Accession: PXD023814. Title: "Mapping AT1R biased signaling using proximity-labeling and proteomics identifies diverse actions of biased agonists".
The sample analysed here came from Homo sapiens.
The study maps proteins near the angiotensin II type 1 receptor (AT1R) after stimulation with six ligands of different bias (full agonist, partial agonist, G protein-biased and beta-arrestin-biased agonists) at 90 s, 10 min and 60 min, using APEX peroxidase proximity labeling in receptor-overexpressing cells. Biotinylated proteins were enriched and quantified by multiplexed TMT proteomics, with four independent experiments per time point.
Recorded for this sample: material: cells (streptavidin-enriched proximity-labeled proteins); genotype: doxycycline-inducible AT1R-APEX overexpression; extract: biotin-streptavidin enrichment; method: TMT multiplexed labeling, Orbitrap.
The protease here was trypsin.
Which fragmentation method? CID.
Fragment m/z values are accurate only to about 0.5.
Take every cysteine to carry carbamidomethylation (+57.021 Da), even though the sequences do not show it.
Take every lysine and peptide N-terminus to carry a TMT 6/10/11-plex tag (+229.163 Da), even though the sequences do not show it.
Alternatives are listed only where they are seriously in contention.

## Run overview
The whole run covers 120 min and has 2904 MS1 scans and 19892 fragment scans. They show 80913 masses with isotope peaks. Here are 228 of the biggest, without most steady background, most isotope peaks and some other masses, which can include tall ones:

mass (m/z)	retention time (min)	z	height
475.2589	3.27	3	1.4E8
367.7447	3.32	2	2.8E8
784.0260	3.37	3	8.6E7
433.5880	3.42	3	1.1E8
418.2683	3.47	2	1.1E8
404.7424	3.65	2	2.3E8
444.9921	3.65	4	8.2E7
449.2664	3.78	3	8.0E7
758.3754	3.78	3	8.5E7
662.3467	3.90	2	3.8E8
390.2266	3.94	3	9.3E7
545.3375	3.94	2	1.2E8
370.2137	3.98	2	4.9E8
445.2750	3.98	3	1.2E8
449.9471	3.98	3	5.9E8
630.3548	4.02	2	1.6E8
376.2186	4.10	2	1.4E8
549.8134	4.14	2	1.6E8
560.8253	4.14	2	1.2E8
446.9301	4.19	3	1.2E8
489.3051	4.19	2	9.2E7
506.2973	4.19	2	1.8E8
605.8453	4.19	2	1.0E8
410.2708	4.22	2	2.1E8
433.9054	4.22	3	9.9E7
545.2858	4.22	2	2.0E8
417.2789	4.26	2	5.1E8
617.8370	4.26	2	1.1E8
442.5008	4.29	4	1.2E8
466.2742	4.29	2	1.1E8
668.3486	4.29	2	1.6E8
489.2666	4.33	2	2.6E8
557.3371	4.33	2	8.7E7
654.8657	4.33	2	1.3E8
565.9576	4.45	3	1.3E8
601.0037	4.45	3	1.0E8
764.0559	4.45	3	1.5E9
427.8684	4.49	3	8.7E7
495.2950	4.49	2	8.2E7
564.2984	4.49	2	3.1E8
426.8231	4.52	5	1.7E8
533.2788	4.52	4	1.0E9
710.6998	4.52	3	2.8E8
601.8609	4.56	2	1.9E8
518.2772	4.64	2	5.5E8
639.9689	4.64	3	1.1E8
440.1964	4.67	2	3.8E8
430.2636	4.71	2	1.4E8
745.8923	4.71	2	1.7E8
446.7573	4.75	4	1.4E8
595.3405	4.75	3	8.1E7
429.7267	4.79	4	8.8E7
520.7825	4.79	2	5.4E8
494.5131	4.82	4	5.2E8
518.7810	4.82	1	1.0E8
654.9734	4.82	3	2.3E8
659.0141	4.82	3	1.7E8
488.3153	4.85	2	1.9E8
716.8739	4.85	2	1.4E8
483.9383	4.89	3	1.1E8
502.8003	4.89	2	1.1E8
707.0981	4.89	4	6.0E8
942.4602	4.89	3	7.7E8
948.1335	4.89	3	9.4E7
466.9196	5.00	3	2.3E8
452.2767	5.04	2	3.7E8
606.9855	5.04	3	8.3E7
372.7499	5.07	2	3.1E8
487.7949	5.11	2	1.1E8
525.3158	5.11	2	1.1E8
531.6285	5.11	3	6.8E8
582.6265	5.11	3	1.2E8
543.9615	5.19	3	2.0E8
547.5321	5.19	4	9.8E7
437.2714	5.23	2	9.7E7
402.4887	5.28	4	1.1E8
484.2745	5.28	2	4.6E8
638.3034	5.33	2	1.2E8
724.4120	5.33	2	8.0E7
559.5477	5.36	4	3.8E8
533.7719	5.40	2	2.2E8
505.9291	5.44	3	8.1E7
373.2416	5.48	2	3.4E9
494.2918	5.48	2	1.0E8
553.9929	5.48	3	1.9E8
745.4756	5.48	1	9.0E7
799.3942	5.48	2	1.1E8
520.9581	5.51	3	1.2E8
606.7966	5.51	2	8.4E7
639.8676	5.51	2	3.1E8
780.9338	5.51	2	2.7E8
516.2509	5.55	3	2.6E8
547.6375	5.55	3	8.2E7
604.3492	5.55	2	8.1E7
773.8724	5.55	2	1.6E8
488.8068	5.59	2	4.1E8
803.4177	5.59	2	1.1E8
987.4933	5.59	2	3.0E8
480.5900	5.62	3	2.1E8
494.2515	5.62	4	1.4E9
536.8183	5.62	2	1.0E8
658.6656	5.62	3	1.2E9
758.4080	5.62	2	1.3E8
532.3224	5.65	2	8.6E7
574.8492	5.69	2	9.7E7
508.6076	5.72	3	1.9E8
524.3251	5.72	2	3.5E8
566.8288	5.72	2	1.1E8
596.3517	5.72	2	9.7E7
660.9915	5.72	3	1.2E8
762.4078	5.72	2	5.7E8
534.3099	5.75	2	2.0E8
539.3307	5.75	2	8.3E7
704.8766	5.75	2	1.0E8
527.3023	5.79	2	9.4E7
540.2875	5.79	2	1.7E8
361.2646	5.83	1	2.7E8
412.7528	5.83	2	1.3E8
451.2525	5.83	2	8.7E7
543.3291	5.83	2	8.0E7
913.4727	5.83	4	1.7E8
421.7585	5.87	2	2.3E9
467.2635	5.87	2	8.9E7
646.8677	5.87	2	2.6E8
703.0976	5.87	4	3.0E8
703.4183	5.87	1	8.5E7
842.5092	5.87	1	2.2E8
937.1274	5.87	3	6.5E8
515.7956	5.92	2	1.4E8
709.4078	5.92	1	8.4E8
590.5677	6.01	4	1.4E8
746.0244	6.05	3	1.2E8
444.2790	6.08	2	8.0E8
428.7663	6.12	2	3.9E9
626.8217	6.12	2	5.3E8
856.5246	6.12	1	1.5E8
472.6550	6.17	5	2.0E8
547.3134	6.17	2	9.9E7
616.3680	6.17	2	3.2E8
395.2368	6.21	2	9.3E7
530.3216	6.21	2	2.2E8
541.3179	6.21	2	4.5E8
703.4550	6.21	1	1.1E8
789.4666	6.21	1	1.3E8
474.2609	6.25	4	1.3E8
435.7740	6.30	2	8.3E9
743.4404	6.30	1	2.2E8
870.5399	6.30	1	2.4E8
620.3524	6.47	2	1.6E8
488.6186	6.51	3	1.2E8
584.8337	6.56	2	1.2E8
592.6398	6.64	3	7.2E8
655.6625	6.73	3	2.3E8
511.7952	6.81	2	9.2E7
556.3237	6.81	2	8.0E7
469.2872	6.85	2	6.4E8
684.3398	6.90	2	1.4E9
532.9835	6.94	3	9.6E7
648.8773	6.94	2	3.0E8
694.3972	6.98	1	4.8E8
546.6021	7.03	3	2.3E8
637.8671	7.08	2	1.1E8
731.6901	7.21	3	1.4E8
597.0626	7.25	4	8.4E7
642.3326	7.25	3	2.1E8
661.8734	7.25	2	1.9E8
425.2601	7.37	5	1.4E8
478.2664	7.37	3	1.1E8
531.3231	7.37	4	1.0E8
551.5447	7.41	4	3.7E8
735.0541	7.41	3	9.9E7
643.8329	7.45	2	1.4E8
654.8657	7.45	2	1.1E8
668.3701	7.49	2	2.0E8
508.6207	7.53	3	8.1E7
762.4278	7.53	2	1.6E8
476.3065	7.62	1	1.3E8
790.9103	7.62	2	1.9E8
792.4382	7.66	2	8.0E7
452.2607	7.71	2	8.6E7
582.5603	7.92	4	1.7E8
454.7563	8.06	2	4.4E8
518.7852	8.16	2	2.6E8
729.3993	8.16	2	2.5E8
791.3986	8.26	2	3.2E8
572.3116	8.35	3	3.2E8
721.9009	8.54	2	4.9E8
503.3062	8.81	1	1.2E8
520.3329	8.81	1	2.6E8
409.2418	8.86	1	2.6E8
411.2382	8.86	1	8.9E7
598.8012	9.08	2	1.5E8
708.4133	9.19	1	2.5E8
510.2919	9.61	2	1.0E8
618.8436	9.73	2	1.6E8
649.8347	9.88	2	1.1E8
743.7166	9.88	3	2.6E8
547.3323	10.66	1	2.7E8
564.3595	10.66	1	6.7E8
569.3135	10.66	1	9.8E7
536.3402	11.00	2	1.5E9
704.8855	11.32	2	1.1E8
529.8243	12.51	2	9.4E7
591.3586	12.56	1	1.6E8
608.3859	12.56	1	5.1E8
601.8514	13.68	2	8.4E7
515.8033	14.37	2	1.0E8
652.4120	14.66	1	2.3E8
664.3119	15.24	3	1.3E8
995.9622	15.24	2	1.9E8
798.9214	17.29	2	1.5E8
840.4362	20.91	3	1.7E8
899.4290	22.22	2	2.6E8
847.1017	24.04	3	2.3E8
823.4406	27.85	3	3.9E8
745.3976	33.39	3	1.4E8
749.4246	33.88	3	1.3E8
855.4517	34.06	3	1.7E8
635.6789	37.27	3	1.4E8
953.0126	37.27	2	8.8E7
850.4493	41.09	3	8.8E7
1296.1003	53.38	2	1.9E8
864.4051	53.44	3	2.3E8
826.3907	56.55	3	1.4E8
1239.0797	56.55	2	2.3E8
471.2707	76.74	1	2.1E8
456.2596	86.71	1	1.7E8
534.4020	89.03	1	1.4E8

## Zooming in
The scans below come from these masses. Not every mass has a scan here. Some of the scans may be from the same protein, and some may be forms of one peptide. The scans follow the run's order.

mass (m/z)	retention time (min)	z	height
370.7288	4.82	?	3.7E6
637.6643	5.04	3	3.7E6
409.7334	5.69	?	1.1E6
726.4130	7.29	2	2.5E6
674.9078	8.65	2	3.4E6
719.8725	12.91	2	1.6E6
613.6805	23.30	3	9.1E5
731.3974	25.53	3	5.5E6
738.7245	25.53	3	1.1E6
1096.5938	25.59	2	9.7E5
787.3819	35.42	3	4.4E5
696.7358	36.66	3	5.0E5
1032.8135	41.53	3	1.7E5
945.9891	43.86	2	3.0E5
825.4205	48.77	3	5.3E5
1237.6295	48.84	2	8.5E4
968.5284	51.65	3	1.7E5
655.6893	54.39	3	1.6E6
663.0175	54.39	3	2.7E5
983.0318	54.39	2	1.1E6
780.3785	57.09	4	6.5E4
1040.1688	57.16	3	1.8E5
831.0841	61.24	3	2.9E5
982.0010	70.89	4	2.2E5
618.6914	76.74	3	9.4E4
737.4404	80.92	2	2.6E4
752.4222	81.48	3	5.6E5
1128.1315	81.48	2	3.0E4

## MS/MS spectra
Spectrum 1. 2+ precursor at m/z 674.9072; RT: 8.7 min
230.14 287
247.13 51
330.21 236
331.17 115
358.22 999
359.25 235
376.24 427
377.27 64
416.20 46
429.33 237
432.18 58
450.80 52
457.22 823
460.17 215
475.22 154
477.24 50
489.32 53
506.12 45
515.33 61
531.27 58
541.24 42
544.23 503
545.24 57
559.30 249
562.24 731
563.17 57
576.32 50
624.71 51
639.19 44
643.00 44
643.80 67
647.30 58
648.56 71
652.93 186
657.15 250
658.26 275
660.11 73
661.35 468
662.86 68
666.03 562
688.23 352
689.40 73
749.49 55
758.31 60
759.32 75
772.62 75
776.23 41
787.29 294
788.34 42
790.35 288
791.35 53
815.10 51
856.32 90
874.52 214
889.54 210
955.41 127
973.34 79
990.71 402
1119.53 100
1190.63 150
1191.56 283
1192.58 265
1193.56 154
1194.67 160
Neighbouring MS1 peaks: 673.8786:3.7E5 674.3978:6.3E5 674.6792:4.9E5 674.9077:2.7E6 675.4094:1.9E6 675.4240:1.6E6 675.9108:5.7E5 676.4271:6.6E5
Proposed sequence: ETVEVSVK
Conf.: 99%
Competing matches: none close
Ions assigned: y1-H2O (358.22); y1 (376.24); y1 M+1 (377.27); a2 (432.18); y2-H2O (457.22); b2 (460.17); y2 (475.22); a3 (531.27); b3-H2O (541.24); b3 (559.30); y3 (562.24); y3 M+1 (563.17); y4 (661.35); precursor-H2O(2+) (666.03); b4 (688.23); b4 M+1 (689.40); a5 (759.32); b5 (787.29); b5 M+1 (788.34); y5 (790.35); y5 M+1 (791.35); b6-H2O (856.32); b6 (874.52); y6 (889.54); b7-H2O (955.41); y7 (990.71)

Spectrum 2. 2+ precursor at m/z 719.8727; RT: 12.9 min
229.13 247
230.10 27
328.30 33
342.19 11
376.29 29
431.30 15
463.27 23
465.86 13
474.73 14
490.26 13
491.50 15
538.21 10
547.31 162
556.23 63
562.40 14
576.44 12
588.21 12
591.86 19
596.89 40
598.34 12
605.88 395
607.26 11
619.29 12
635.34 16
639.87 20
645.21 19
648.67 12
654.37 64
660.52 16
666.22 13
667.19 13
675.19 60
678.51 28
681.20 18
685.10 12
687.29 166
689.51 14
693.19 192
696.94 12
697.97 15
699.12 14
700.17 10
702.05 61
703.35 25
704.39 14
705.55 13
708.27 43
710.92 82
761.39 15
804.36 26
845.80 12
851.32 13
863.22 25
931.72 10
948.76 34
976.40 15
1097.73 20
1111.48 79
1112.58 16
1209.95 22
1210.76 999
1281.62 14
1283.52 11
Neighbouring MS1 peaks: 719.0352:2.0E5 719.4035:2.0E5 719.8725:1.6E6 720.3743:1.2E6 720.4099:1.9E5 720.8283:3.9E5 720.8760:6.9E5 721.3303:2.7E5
Proposed sequence: SSSAGGQGSYVPL
Conf.: 99%
Competing matches: none close
Ions assigned: y2 (229.13); y3 (328.30); a2 (376.29); a3 (463.27); precursor-H2O(2+) (710.92); b7 (804.36); b10 (1111.48); b10 M+1 (1112.58); b11 (1210.76)

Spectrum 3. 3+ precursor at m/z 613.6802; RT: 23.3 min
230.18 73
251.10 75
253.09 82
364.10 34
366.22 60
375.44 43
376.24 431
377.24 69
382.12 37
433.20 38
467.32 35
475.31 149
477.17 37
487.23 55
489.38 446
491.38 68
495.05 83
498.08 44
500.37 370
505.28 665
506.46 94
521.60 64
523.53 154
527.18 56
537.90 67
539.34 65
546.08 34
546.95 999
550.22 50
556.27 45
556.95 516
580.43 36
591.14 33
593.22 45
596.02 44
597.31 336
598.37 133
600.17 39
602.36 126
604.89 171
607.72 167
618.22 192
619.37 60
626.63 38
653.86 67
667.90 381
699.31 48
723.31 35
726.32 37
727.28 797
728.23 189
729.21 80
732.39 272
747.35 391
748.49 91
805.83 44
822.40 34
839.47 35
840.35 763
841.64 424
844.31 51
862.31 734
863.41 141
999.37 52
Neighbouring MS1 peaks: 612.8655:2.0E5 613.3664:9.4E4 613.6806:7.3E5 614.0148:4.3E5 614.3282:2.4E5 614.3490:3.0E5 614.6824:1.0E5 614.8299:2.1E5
Proposed sequence: PSLAELHDELEK
Conf.: 99%
Competing matches: none close
Ions assigned: y2(2+) (253.09); y1 (376.24); y1 M+1 (377.24); y2-H2O (487.23); b7(2+) (489.38); y6(2+) (500.37); y2 (505.28); y2 M+1 (506.46); b3 (527.18); b8(2+) (546.95); y7(2+) (556.95); b9-H2O(2+) (602.36); precursor-H2O(3+) (607.72); y3 (618.22); y3 M+1 (619.37); b10(2+) (667.90); b5 (727.28); b5 M+1 (728.23); b11(2+) (732.39); y4 (747.35); y4 M+1 (748.49); b6-H2O (822.40); b6 (840.35); y5-H2O (844.31); y5 (862.31); y5 M+1 (863.41); y6 (999.37)

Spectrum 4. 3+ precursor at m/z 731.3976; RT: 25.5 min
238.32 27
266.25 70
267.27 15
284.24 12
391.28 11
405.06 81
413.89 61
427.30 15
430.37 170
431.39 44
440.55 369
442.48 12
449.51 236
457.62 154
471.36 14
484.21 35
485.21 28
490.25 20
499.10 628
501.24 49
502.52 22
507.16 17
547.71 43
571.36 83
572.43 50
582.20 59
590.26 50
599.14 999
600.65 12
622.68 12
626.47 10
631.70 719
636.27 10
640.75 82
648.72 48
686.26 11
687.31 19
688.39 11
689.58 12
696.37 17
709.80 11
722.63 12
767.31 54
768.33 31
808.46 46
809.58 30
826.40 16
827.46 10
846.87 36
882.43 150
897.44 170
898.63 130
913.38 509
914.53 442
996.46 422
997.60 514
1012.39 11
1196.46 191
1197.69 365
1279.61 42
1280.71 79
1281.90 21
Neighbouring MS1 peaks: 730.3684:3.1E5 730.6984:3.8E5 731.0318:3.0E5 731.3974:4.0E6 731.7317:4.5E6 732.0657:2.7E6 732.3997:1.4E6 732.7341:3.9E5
Proposed sequence: VELPGTAVPSVPEDAAPASR
Conf.: 99%
Competing matches: none close
Ions assigned: y4 or a2 (430.37); b7(2+) (449.51); y9(2+) (457.62); y5-NH3 (484.21); y5 (501.24); b3 (571.36); y12(2+) (599.14); b11-H2O(2+) (631.70); b11(2+) (640.75); y13(2+) (648.72); b6-H2O (808.46); b6-H2O M+1 (809.58); b16(2+) (882.43); b7 (897.44); y9 (913.38); b8 (996.46); y12 (1196.46); b11 (1279.61)

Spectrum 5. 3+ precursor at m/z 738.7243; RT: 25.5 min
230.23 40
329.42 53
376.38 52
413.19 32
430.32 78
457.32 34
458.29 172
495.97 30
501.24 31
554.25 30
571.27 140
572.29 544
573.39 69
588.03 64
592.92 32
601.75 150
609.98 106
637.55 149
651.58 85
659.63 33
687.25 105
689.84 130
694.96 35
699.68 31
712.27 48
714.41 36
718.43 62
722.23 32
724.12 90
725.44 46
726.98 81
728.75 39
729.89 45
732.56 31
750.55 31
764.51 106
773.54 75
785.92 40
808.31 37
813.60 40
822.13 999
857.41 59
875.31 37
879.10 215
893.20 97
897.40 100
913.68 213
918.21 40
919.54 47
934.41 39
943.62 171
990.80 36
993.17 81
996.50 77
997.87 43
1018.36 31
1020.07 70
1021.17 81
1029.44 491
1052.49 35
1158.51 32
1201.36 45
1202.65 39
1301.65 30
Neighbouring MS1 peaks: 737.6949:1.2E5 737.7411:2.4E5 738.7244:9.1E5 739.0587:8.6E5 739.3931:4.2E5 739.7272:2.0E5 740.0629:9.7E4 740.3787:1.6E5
Proposed sequence: unknown

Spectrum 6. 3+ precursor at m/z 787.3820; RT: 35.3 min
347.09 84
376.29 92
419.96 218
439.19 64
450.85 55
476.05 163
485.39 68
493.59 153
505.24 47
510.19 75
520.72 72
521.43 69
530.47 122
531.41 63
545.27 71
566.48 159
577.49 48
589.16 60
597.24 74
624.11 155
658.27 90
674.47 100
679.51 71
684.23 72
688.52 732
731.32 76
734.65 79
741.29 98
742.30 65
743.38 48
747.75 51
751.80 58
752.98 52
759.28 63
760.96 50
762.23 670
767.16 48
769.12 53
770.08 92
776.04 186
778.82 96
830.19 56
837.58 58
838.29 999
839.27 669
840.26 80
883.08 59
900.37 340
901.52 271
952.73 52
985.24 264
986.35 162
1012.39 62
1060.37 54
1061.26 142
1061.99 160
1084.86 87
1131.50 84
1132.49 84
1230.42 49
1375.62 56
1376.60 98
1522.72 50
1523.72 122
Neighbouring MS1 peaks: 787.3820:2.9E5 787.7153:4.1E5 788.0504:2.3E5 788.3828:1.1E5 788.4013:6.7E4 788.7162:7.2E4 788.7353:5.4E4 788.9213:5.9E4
Proposed sequence: ISDLEICADEFPGSSATYR
Conf.: 99%
Competing matches: none close
Ions assigned: y3 (439.19); y9(2+) (493.59); y4 (510.19); b3 (545.27); b8(2+) (566.48); y5 (597.24); b9(2+) (624.11); b4 (658.27); y6 (684.23); b10(2+) (688.52); y7 (741.29); b11(2+) (762.23); y14-NH3(2+) or y14-H2O(2+) (778.82); y8 (838.29); y8 M+1 (839.27); b6 (900.37); y9 (985.24); y9 M+1 (986.35); b7 (1060.37); b18-H2O(2+) or b18-NH3(2+) (1084.86); b8 (1131.50); b10 (1375.62); b11 (1522.72)

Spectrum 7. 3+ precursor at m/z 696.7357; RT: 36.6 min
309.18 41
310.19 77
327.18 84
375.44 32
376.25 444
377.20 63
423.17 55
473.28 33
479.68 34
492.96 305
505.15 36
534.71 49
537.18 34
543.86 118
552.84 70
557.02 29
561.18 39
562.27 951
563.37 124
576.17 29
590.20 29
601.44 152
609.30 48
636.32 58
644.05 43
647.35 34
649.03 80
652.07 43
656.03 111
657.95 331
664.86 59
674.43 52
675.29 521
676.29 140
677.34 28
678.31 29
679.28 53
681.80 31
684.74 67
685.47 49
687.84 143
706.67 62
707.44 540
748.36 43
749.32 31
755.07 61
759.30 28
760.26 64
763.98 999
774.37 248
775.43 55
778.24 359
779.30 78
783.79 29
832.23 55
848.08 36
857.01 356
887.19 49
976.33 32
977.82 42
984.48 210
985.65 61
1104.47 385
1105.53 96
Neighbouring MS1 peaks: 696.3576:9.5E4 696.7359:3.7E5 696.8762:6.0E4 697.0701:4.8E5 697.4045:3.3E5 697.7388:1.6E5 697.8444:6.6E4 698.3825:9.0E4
Proposed sequence: QMTSTPTQPIVIWK
Conf.: 99%
Competing matches: none close
Ions assigned: y1 (376.25); y1 M+1 (377.20); y6(2+) (492.96); b8-H2O(2+) (543.86); y2 (562.27); y2 M+1 (563.37); b3 (590.20); b9(2+) (601.44); y9(2+) (656.03); b10(2+) (657.95); y3 (675.29); y3 M+1 (676.29); b11(2+) (707.44); b5-H2O (760.26); b12(2+) (763.98); y4 (774.37); y4 M+1 (775.43); b5 (778.24); b5 M+1 (779.30); b13(2+) (857.01); b7 (976.33); y6 (984.48); y6 M+1 (985.65); b8 (1104.47); b8 M+1 (1105.53)

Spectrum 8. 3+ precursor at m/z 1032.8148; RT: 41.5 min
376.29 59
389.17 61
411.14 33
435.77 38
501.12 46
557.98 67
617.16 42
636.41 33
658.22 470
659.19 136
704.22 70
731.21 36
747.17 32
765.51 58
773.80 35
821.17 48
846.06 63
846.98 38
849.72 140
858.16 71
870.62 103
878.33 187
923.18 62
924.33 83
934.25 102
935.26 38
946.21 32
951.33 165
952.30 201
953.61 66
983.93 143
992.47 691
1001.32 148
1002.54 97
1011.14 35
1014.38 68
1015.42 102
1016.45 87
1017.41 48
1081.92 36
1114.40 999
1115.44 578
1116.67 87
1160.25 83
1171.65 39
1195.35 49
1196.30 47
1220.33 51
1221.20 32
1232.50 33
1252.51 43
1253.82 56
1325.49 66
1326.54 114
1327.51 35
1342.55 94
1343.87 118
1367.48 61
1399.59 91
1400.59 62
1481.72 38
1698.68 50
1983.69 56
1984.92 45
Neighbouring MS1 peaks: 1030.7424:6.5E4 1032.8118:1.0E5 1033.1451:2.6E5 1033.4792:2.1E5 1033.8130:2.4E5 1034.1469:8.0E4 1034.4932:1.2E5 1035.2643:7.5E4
Proposed sequence: T[Phospho]PPPPAMIPMGPAYNGYPGGYPGDVDR
Conf.: 85%
Competing matches: none close
Ions assigned: y3 (389.17); b1 (411.14); y6 (658.22); y6 M+1 (659.19); y14(2+) (765.51); y7 (821.17); y16(2+) (849.72); y8 (878.33); y18-H2O(2+) (934.25); b16(2+) (951.33); b17-H3PO4(2+) (983.93); b7 (1001.32); y10-H2O (1014.38); y10-NH3 (1015.42); b18(2+) (1081.92); b8 or y21(2+) (1114.40); y11 (1195.35); y11 M+1 (1196.30); y12 (1252.51); b10 (1342.55); y26(2+) (1343.87); b11 (1399.59); b11 M+1 (1400.59)

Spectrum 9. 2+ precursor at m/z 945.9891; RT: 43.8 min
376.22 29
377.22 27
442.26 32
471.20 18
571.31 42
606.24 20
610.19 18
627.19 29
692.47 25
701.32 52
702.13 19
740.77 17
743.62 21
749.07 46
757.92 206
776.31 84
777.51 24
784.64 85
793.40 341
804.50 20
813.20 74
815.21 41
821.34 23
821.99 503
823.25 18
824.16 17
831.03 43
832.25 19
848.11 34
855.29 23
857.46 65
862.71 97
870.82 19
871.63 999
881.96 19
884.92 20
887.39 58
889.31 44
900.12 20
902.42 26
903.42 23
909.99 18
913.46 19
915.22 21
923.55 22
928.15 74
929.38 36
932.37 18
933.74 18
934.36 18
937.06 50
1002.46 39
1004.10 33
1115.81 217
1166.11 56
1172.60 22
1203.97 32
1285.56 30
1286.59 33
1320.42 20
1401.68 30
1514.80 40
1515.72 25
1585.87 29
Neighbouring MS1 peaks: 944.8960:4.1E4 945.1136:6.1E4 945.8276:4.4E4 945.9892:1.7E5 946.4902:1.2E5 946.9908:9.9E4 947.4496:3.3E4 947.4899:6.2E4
Proposed sequence: VIESTQDLGNDLAGVM
Conf.: 99%
Competing matches: none close
Ions assigned: b2 (442.26); b3 (571.31); y7-H2O (701.32); y7-H2O M+1 (702.13); y8 (776.31); y8 M+1 (777.51); b6 (887.39); y9 (889.31); precursor-H2O(2+) (937.06); b7 (1002.46); b8 (1115.81); b9 (1172.60); b10 (1286.59); b11 (1401.68); b12 (1514.80); b12 M+1 (1515.72); b13 (1585.87)

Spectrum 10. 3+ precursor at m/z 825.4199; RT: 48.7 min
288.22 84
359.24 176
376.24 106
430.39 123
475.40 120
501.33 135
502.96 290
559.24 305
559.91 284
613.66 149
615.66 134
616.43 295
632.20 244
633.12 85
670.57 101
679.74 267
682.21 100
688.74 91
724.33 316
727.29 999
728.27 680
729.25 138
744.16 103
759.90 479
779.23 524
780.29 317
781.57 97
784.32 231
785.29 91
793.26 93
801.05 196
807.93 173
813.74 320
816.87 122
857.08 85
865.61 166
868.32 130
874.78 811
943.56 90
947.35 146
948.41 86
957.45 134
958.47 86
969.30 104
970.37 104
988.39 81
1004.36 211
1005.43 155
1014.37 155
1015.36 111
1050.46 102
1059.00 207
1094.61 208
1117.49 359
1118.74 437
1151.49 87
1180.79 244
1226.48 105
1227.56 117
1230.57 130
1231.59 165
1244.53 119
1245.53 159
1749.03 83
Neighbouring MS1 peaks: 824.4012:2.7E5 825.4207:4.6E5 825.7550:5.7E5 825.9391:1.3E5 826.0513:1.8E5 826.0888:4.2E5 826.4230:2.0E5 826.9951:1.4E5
Proposed sequence: CIEFPAGLIDDGETPEAAALR
Conf.: 99%
Competing matches: none close
Ions assigned: y2 (288.22); y3 (359.24); y5 (501.33); b8(2+) (559.24); y12-H2O(2+) (613.66); b3 (632.20); b3 M+1 (633.12); y13(2+) (679.74); y7 (727.29); b4 (779.23); b4 M+1 (780.29); b14(2+) (874.78); b6 (947.35); b6 M+1 (948.41); y9 (957.45); y9 M+1 (958.47); b7 (1004.36); b7 M+1 (1005.43); y10 (1014.37); y10 M+1 (1015.36); b8 (1117.49); y12-H2O (1226.48); b9 (1230.57); y12 (1244.53)

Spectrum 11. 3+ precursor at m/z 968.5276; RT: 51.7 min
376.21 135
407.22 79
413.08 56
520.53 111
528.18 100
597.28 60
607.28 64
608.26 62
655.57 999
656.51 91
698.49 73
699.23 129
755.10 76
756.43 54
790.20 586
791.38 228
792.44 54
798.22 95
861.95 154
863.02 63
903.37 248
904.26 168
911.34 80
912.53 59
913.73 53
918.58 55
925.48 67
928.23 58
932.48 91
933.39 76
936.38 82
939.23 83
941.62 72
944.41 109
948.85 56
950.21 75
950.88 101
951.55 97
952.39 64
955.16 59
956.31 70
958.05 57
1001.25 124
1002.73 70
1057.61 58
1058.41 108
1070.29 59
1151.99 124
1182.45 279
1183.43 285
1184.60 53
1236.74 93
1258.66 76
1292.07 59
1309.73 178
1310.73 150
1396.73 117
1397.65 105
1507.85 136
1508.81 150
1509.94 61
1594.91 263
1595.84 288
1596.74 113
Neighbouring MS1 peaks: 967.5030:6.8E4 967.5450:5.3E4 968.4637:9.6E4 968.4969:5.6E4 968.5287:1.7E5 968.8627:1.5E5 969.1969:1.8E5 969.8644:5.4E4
Proposed sequence: GLQPGEEELPDISPPIVIPDDSK
Conf.: 90%
Competing matches: none close
Ions assigned: y1 (376.21); b3 (528.18); y10(2+) (655.57); y11(2+) (699.23); y5 (790.20); y5 M+1 (791.38); b13(2+) (798.22); y14(2+) (861.95); y6 (903.37); y6 M+1 (904.26); b16(2+) (951.55); b17(2+) (1001.25); b18(2+) (1057.61); b9 (1182.45); y10 (1309.73); y10 M+1 (1310.73); y11 (1396.73); y11 M+1 (1397.65); b12 (1507.85); b12 M+1 (1508.81); b13 (1594.91); b13 M+1 (1595.84)

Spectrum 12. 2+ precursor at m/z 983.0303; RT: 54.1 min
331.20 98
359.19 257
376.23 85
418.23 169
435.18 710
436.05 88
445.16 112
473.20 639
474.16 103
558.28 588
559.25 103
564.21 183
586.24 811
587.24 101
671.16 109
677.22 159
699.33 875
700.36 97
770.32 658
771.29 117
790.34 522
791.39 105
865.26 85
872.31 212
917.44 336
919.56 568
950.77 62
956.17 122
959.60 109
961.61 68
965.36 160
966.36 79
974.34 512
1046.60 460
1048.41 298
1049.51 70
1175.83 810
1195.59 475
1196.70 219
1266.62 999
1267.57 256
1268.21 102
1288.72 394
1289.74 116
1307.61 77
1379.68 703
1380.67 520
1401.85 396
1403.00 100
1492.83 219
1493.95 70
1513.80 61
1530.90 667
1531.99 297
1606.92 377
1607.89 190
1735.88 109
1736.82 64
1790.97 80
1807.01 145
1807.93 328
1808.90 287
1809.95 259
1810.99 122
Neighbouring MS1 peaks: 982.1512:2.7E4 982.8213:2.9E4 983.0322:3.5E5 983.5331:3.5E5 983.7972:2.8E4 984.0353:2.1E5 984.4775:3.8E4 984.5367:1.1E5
Proposed sequence: ENIIAFEEIIEPYR
Conf.: 99%
Competing matches: none close
Ions assigned: a1 (331.20); b1 (359.19); y3-NH3 (418.23); y3 (435.18); y3 M+1 (436.05); a2 (445.16); b2 (473.20); b2 M+1 (474.16); a3 (558.28); y4 (564.21); b3 (586.24); b3 M+1 (587.24); y5 (677.22); b4 (699.33); b4 M+1 (700.36); b5 (770.32); b5 M+1 (771.29); y6 (790.34); y6 M+1 (791.39); b6 (917.44); y7 (919.56); precursor-H2O(2+) (974.34); b7 (1046.60); y8 (1048.41); y8 M+1 (1049.51); b8 (1175.83); y9 (1195.59); y9 M+1 (1196.70); y10 (1266.62); y10 M+1 (1267.57); b9 (1288.72); b9 M+1 (1289.74); y11 (1379.68); y11 M+1 (1380.67); b10 (1401.85); b10 M+1 (1403.00); y12 (1492.83); y12 M+1 (1493.95); b11-NH3 (1513.80); b11 (1530.90); b11 M+1 (1531.99); y13 (1606.92); y13 M+1 (1607.89); b13 (1790.97)

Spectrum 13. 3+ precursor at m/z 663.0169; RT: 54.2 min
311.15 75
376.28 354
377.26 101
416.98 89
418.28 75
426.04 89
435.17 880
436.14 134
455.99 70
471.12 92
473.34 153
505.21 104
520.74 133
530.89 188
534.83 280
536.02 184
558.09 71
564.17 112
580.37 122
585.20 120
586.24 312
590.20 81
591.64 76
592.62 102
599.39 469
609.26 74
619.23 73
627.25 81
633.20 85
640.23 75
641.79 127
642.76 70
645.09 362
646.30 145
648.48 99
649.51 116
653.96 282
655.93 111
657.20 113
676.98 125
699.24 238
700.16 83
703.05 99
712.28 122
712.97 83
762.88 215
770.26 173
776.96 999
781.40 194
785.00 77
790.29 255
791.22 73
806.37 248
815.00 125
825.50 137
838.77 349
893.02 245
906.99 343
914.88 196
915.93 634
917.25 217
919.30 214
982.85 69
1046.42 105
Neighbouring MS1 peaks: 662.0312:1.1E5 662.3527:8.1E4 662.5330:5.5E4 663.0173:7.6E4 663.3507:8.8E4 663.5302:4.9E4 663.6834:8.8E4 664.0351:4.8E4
Against scan 12, this peptide measures about 21.98 Da heavier. Recurring here: that scan's b3, b4, b5, b6, y3, y4, y6 and y7.
Proposed sequence: ENIIAFEEIIEPYR with a sodium ion in place of a proton (+21.982 Da) (unlocalised)
Conf.: 90%
Competing matches: none close
Ions assigned: y3-H2O (416.98); y3 (435.17); y3 M+1 (436.14); b2-NH3 (455.99); b7(2+) (534.83); a3 (558.09); y4 (564.17); b3 (586.24); b8(2+) (599.39); y9(2+) (609.26); y10(2+) (645.09); b9(2+) (655.93); precursor-H2O(3+) (657.20); b4 (699.24); b4 M+1 (700.16); b10(2+) (712.28); b5 (770.26); b11(2+) (776.96); y6 (790.29); y6 M+1 (791.22); y13(2+) (815.00); b12(2+) (825.50); b13(2+) (906.99); b6 (917.25); y7 (919.30)

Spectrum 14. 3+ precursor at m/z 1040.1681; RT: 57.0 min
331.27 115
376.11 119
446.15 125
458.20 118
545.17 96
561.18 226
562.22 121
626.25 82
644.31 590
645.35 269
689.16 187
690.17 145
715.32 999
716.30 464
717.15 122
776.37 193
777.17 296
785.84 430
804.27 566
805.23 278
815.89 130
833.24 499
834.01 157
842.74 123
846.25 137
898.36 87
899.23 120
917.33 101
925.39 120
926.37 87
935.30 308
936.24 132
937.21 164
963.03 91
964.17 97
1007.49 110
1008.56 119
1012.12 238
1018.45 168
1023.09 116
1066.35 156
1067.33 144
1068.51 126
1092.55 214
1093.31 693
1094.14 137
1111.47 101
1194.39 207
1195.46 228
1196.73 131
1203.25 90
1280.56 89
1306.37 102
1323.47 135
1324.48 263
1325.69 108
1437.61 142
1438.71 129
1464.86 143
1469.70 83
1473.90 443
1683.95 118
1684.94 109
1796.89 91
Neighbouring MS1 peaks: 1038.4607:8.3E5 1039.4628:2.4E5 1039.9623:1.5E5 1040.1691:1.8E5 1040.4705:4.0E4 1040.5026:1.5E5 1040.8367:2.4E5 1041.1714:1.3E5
Proposed sequence: DISVAPLNADDQTLLEQMMDQDDGVR
Conf.: 99%
Competing matches: none close
Ions assigned: y3 (331.27); y4 (446.15); b2 (458.20); b3 (545.17); y5 (561.18); b4-H2O (626.25); b4 (644.31); b4 M+1 (645.35); y6 (689.16); b5 (715.32); b5 M+1 (716.30); b13-H2O(2+) (776.37); b13(2+) (785.84); y7 (804.27); y7 M+1 (805.23); b14-H2O(2+) (833.24); b15(2+) (898.36); y8-H2O (917.33); b7 (925.39); b7 M+1 (926.37); y8 (935.30); y8 M+1 (936.24); b16(2+) (963.03); y9 (1066.35); b9-H2O or b18(2+) (1092.55); y10 (1194.39); y11 (1323.47)

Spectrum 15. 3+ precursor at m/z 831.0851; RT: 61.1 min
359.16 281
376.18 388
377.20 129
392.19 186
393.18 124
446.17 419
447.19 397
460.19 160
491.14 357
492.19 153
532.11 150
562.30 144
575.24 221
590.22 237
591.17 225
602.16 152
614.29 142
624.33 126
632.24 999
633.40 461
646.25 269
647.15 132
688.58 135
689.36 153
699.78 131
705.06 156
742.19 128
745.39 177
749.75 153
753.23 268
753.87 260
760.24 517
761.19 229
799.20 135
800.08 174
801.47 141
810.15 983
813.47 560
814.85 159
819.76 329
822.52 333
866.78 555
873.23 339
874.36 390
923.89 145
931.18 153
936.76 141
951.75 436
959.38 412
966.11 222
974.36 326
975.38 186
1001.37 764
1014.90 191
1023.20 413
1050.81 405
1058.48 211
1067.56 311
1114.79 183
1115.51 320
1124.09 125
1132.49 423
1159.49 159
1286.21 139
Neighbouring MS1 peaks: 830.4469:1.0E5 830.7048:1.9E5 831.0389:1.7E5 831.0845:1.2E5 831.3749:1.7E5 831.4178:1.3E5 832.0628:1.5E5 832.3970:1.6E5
Proposed sequence: DAGECVICLEELLQGDTIAR
Conf.: 90%
Competing matches: none close
Ions assigned: y3 (359.16); y4 (460.19); y5 (575.24); b4 (602.16); y6 (632.24); y6 M+1 (633.40); b11(2+) (753.23); y7 (760.24); y7 M+1 (761.19); b12(2+) (810.15); b13(2+) (866.78); y8 (873.23); b15(2+) (959.38); b7 (974.36); b7 M+1 (975.38); y10 (1115.51); b19(2+) (1159.49)

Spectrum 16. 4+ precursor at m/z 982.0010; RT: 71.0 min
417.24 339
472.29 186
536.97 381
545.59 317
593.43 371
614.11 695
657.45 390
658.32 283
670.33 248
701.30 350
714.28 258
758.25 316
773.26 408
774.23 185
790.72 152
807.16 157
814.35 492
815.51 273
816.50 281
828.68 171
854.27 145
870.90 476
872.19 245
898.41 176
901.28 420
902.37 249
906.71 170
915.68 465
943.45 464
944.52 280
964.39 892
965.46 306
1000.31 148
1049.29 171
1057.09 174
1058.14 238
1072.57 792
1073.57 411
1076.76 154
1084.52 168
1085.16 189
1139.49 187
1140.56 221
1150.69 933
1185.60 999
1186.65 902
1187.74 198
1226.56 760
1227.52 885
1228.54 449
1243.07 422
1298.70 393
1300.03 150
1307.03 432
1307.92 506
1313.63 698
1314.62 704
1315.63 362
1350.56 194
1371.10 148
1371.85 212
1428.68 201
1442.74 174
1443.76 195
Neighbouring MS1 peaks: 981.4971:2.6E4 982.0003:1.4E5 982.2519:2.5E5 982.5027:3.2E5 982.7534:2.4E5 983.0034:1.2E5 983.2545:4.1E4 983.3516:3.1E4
Proposed sequence: TLQELEELQNDSEAIDQLALESPEVQDLQLER
Conf.: 99%
Competing matches: none close
Ions assigned: y3 (417.24); b6(2+) (472.29); y11(2+) or b9(2+) (657.45); y5 (658.32); b4 (701.30); b10(2+) (714.28); y6 (773.26); y6 M+1 (774.23); b5 (814.35); b5 M+1 (815.51); y7 (901.28); y7 M+1 (902.37); b6 (943.45); b6 M+1 (944.52); b7 (1072.57); b7 M+1 (1073.57); y19(2+) or b17-H2O(2+) (1084.52); y20-H2O(2+) (1139.49); b8 or b19(2+) (1185.60); y10 (1226.56); y23(2+) or b21(2+) (1307.03); y11 or b9 (1313.63); b22(2+) (1350.56); y24(2+) (1371.10); y12 (1442.74); y12 M+1 (1443.76)

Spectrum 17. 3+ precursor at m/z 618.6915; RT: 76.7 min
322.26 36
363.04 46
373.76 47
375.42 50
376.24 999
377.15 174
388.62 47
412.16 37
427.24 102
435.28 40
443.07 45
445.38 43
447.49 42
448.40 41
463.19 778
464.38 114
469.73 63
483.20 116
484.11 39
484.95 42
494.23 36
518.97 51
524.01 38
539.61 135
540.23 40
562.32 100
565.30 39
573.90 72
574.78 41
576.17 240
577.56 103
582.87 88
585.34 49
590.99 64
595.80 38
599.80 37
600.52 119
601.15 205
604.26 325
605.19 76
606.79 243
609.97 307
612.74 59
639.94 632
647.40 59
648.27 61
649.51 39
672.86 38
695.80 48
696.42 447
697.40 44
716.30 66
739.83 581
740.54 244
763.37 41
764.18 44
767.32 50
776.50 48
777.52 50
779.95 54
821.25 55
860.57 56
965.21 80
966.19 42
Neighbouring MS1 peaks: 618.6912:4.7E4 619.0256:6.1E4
Proposed sequence: ALYMAWLEALSK
Conf.: 99%
Competing matches: none close
Ions assigned: y1 (376.24); y1 M+1 (377.15); y2 (463.19); y2 M+1 (464.38); b6(2+) (483.20); b7(2+) (539.61); y8(2+) (573.90); y3 (576.17); b8(2+) (604.26); b9(2+) (639.94); y4 (647.40); b10(2+) (696.42); b11(2+) (739.83); y5 (776.50); y11(2+) (777.52); b6 (965.21); b6 M+1 (966.19)

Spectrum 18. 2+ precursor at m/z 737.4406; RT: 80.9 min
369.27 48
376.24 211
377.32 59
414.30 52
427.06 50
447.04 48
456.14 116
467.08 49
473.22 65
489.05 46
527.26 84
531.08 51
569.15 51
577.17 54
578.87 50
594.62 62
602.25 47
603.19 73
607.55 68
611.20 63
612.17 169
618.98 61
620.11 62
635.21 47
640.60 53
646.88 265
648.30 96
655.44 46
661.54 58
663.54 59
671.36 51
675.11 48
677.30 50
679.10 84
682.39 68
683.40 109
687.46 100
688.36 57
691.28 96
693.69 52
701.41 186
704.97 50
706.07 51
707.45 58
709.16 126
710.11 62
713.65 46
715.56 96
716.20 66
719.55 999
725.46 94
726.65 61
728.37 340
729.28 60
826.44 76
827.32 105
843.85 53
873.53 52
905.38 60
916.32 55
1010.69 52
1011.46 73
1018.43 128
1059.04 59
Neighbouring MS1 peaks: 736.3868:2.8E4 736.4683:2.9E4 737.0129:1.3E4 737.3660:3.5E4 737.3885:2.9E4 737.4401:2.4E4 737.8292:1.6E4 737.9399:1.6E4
Proposed sequence: unidentified

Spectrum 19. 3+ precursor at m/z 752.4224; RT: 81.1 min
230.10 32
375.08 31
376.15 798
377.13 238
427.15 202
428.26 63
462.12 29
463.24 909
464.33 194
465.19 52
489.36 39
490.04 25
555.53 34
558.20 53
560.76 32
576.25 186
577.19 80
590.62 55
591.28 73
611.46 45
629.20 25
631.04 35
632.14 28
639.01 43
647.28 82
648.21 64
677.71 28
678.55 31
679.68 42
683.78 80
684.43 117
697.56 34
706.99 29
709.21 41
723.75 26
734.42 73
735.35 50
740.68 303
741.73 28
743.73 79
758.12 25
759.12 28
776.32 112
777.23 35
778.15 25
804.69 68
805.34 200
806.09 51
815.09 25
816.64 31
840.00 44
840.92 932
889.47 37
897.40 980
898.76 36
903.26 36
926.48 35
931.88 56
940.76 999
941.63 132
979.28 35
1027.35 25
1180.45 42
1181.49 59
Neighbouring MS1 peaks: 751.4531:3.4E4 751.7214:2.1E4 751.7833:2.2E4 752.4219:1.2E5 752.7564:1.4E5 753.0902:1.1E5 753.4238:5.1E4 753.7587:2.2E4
Relative to scan 17, this peptide measures about 401.19 Da heavier. Shared peaks include scan 17's y1, y2, y3, y4 and y5. Shifted by that mass, divided by the ion's charge: scan 17's b6(2+) to 683.78 (b11(2+) here), b7(2+) to 740.68 (b12(2+) here), b8(2+) to 805.34 (b13(2+) here), b9(2+) to 840.92 (b14(2+) here), b10(2+) to 897.40 (b15(2+) here).
Proposed sequence: GAVSSALYMAWLEALSK
Conf.: 99%
Competing matches: none close
Ions assigned: y1 (376.15); y1 M+1 (377.13); y2 (463.24); y2 M+1 (464.33); y3 (576.25); y3 M+1 (577.19); y4 (647.28); b11(2+) (683.78); b12(2+) (740.68); y5 (776.32); b13(2+) (805.34); b14(2+) (840.92); y6 (889.47); b15(2+) (897.40); b16(2+) (940.76); b10 (1180.45)

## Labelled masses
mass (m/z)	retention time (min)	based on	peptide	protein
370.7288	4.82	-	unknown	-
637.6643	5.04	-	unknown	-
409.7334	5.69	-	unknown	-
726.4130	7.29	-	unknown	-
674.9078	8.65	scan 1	ETVEVSVK	SLC39A10
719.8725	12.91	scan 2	SSSAGGQGSYVPL	LSR
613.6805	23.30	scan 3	PSLAELHDELEK	SLC12A2
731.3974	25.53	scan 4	VELPGTAVPSVPEDAAPASR	SLC12A2
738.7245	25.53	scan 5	unknown	-
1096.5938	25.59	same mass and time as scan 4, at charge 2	VELPGTAVPSVPEDAAPASR	SLC12A2
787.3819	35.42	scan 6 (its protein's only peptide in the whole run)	ISDLEICADEFPGSSATYR	METTL2B (or a close relative) (rests on one peptide)
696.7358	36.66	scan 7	QMTSTPTQPIVIWK	LSR
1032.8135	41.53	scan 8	T[Phospho]PPPPAMIPMGPAYNGYPGGYPGDVDR	LSR
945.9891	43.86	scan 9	VIESTQDLGNDLAGVM	SPTBN1
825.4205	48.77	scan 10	CIEFPAGLIDDGETPEAAALR	NUDT5
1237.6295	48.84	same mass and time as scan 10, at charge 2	CIEFPAGLIDDGETPEAAALR	NUDT5
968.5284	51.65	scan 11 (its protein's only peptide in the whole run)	GLQPGEEELPDISPPIVIPDDSK	USP13 (rests on one peptide)
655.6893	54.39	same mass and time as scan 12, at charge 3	ENIIAFEEIIEPYR	SLC12A2
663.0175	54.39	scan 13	ENIIAFEEIIEPYR plus a sodium ion in place of a proton (+21.982 Da), site not determined	SLC12A2
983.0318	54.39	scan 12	ENIIAFEEIIEPYR	SLC12A2
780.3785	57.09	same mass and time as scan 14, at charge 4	DISVAPLNADDQTLLEQMMDQDDGVR	XPR1
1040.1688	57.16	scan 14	DISVAPLNADDQTLLEQMMDQDDGVR	XPR1
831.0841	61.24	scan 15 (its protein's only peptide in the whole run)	DAGECVICLEELLQGDTIAR	ZNRF1 (rests on one peptide)
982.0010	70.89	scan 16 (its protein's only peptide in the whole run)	TLQELEELQNDSEAIDQLALESPEVQDLQLER	VPS37C (rests on one peptide)
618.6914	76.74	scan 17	ALYMAWLEALSK	SLC12A2
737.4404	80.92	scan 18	unknown	-
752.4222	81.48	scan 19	GAVSSALYMAWLEALSK	SLC12A2
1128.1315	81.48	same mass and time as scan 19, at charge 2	GAVSSALYMAWLEALSK	SLC12A2

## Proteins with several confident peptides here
- Scans 2, 7 and 8: 3 peptides of Lipolysis-stimulated lipoprotein receptor (LSR, Q86X29). These scans cover residues 114-127 and 336-375 of its 649 residues.
- Scans 3, 4, 12, 13, 17 and 19: 5 peptides of Solute carrier family 12 member 2 (SLC12A2, P55011). These scans cover residues 32-51, 241-252, 1099-1112 and 1176-1192 of its 1212 residues.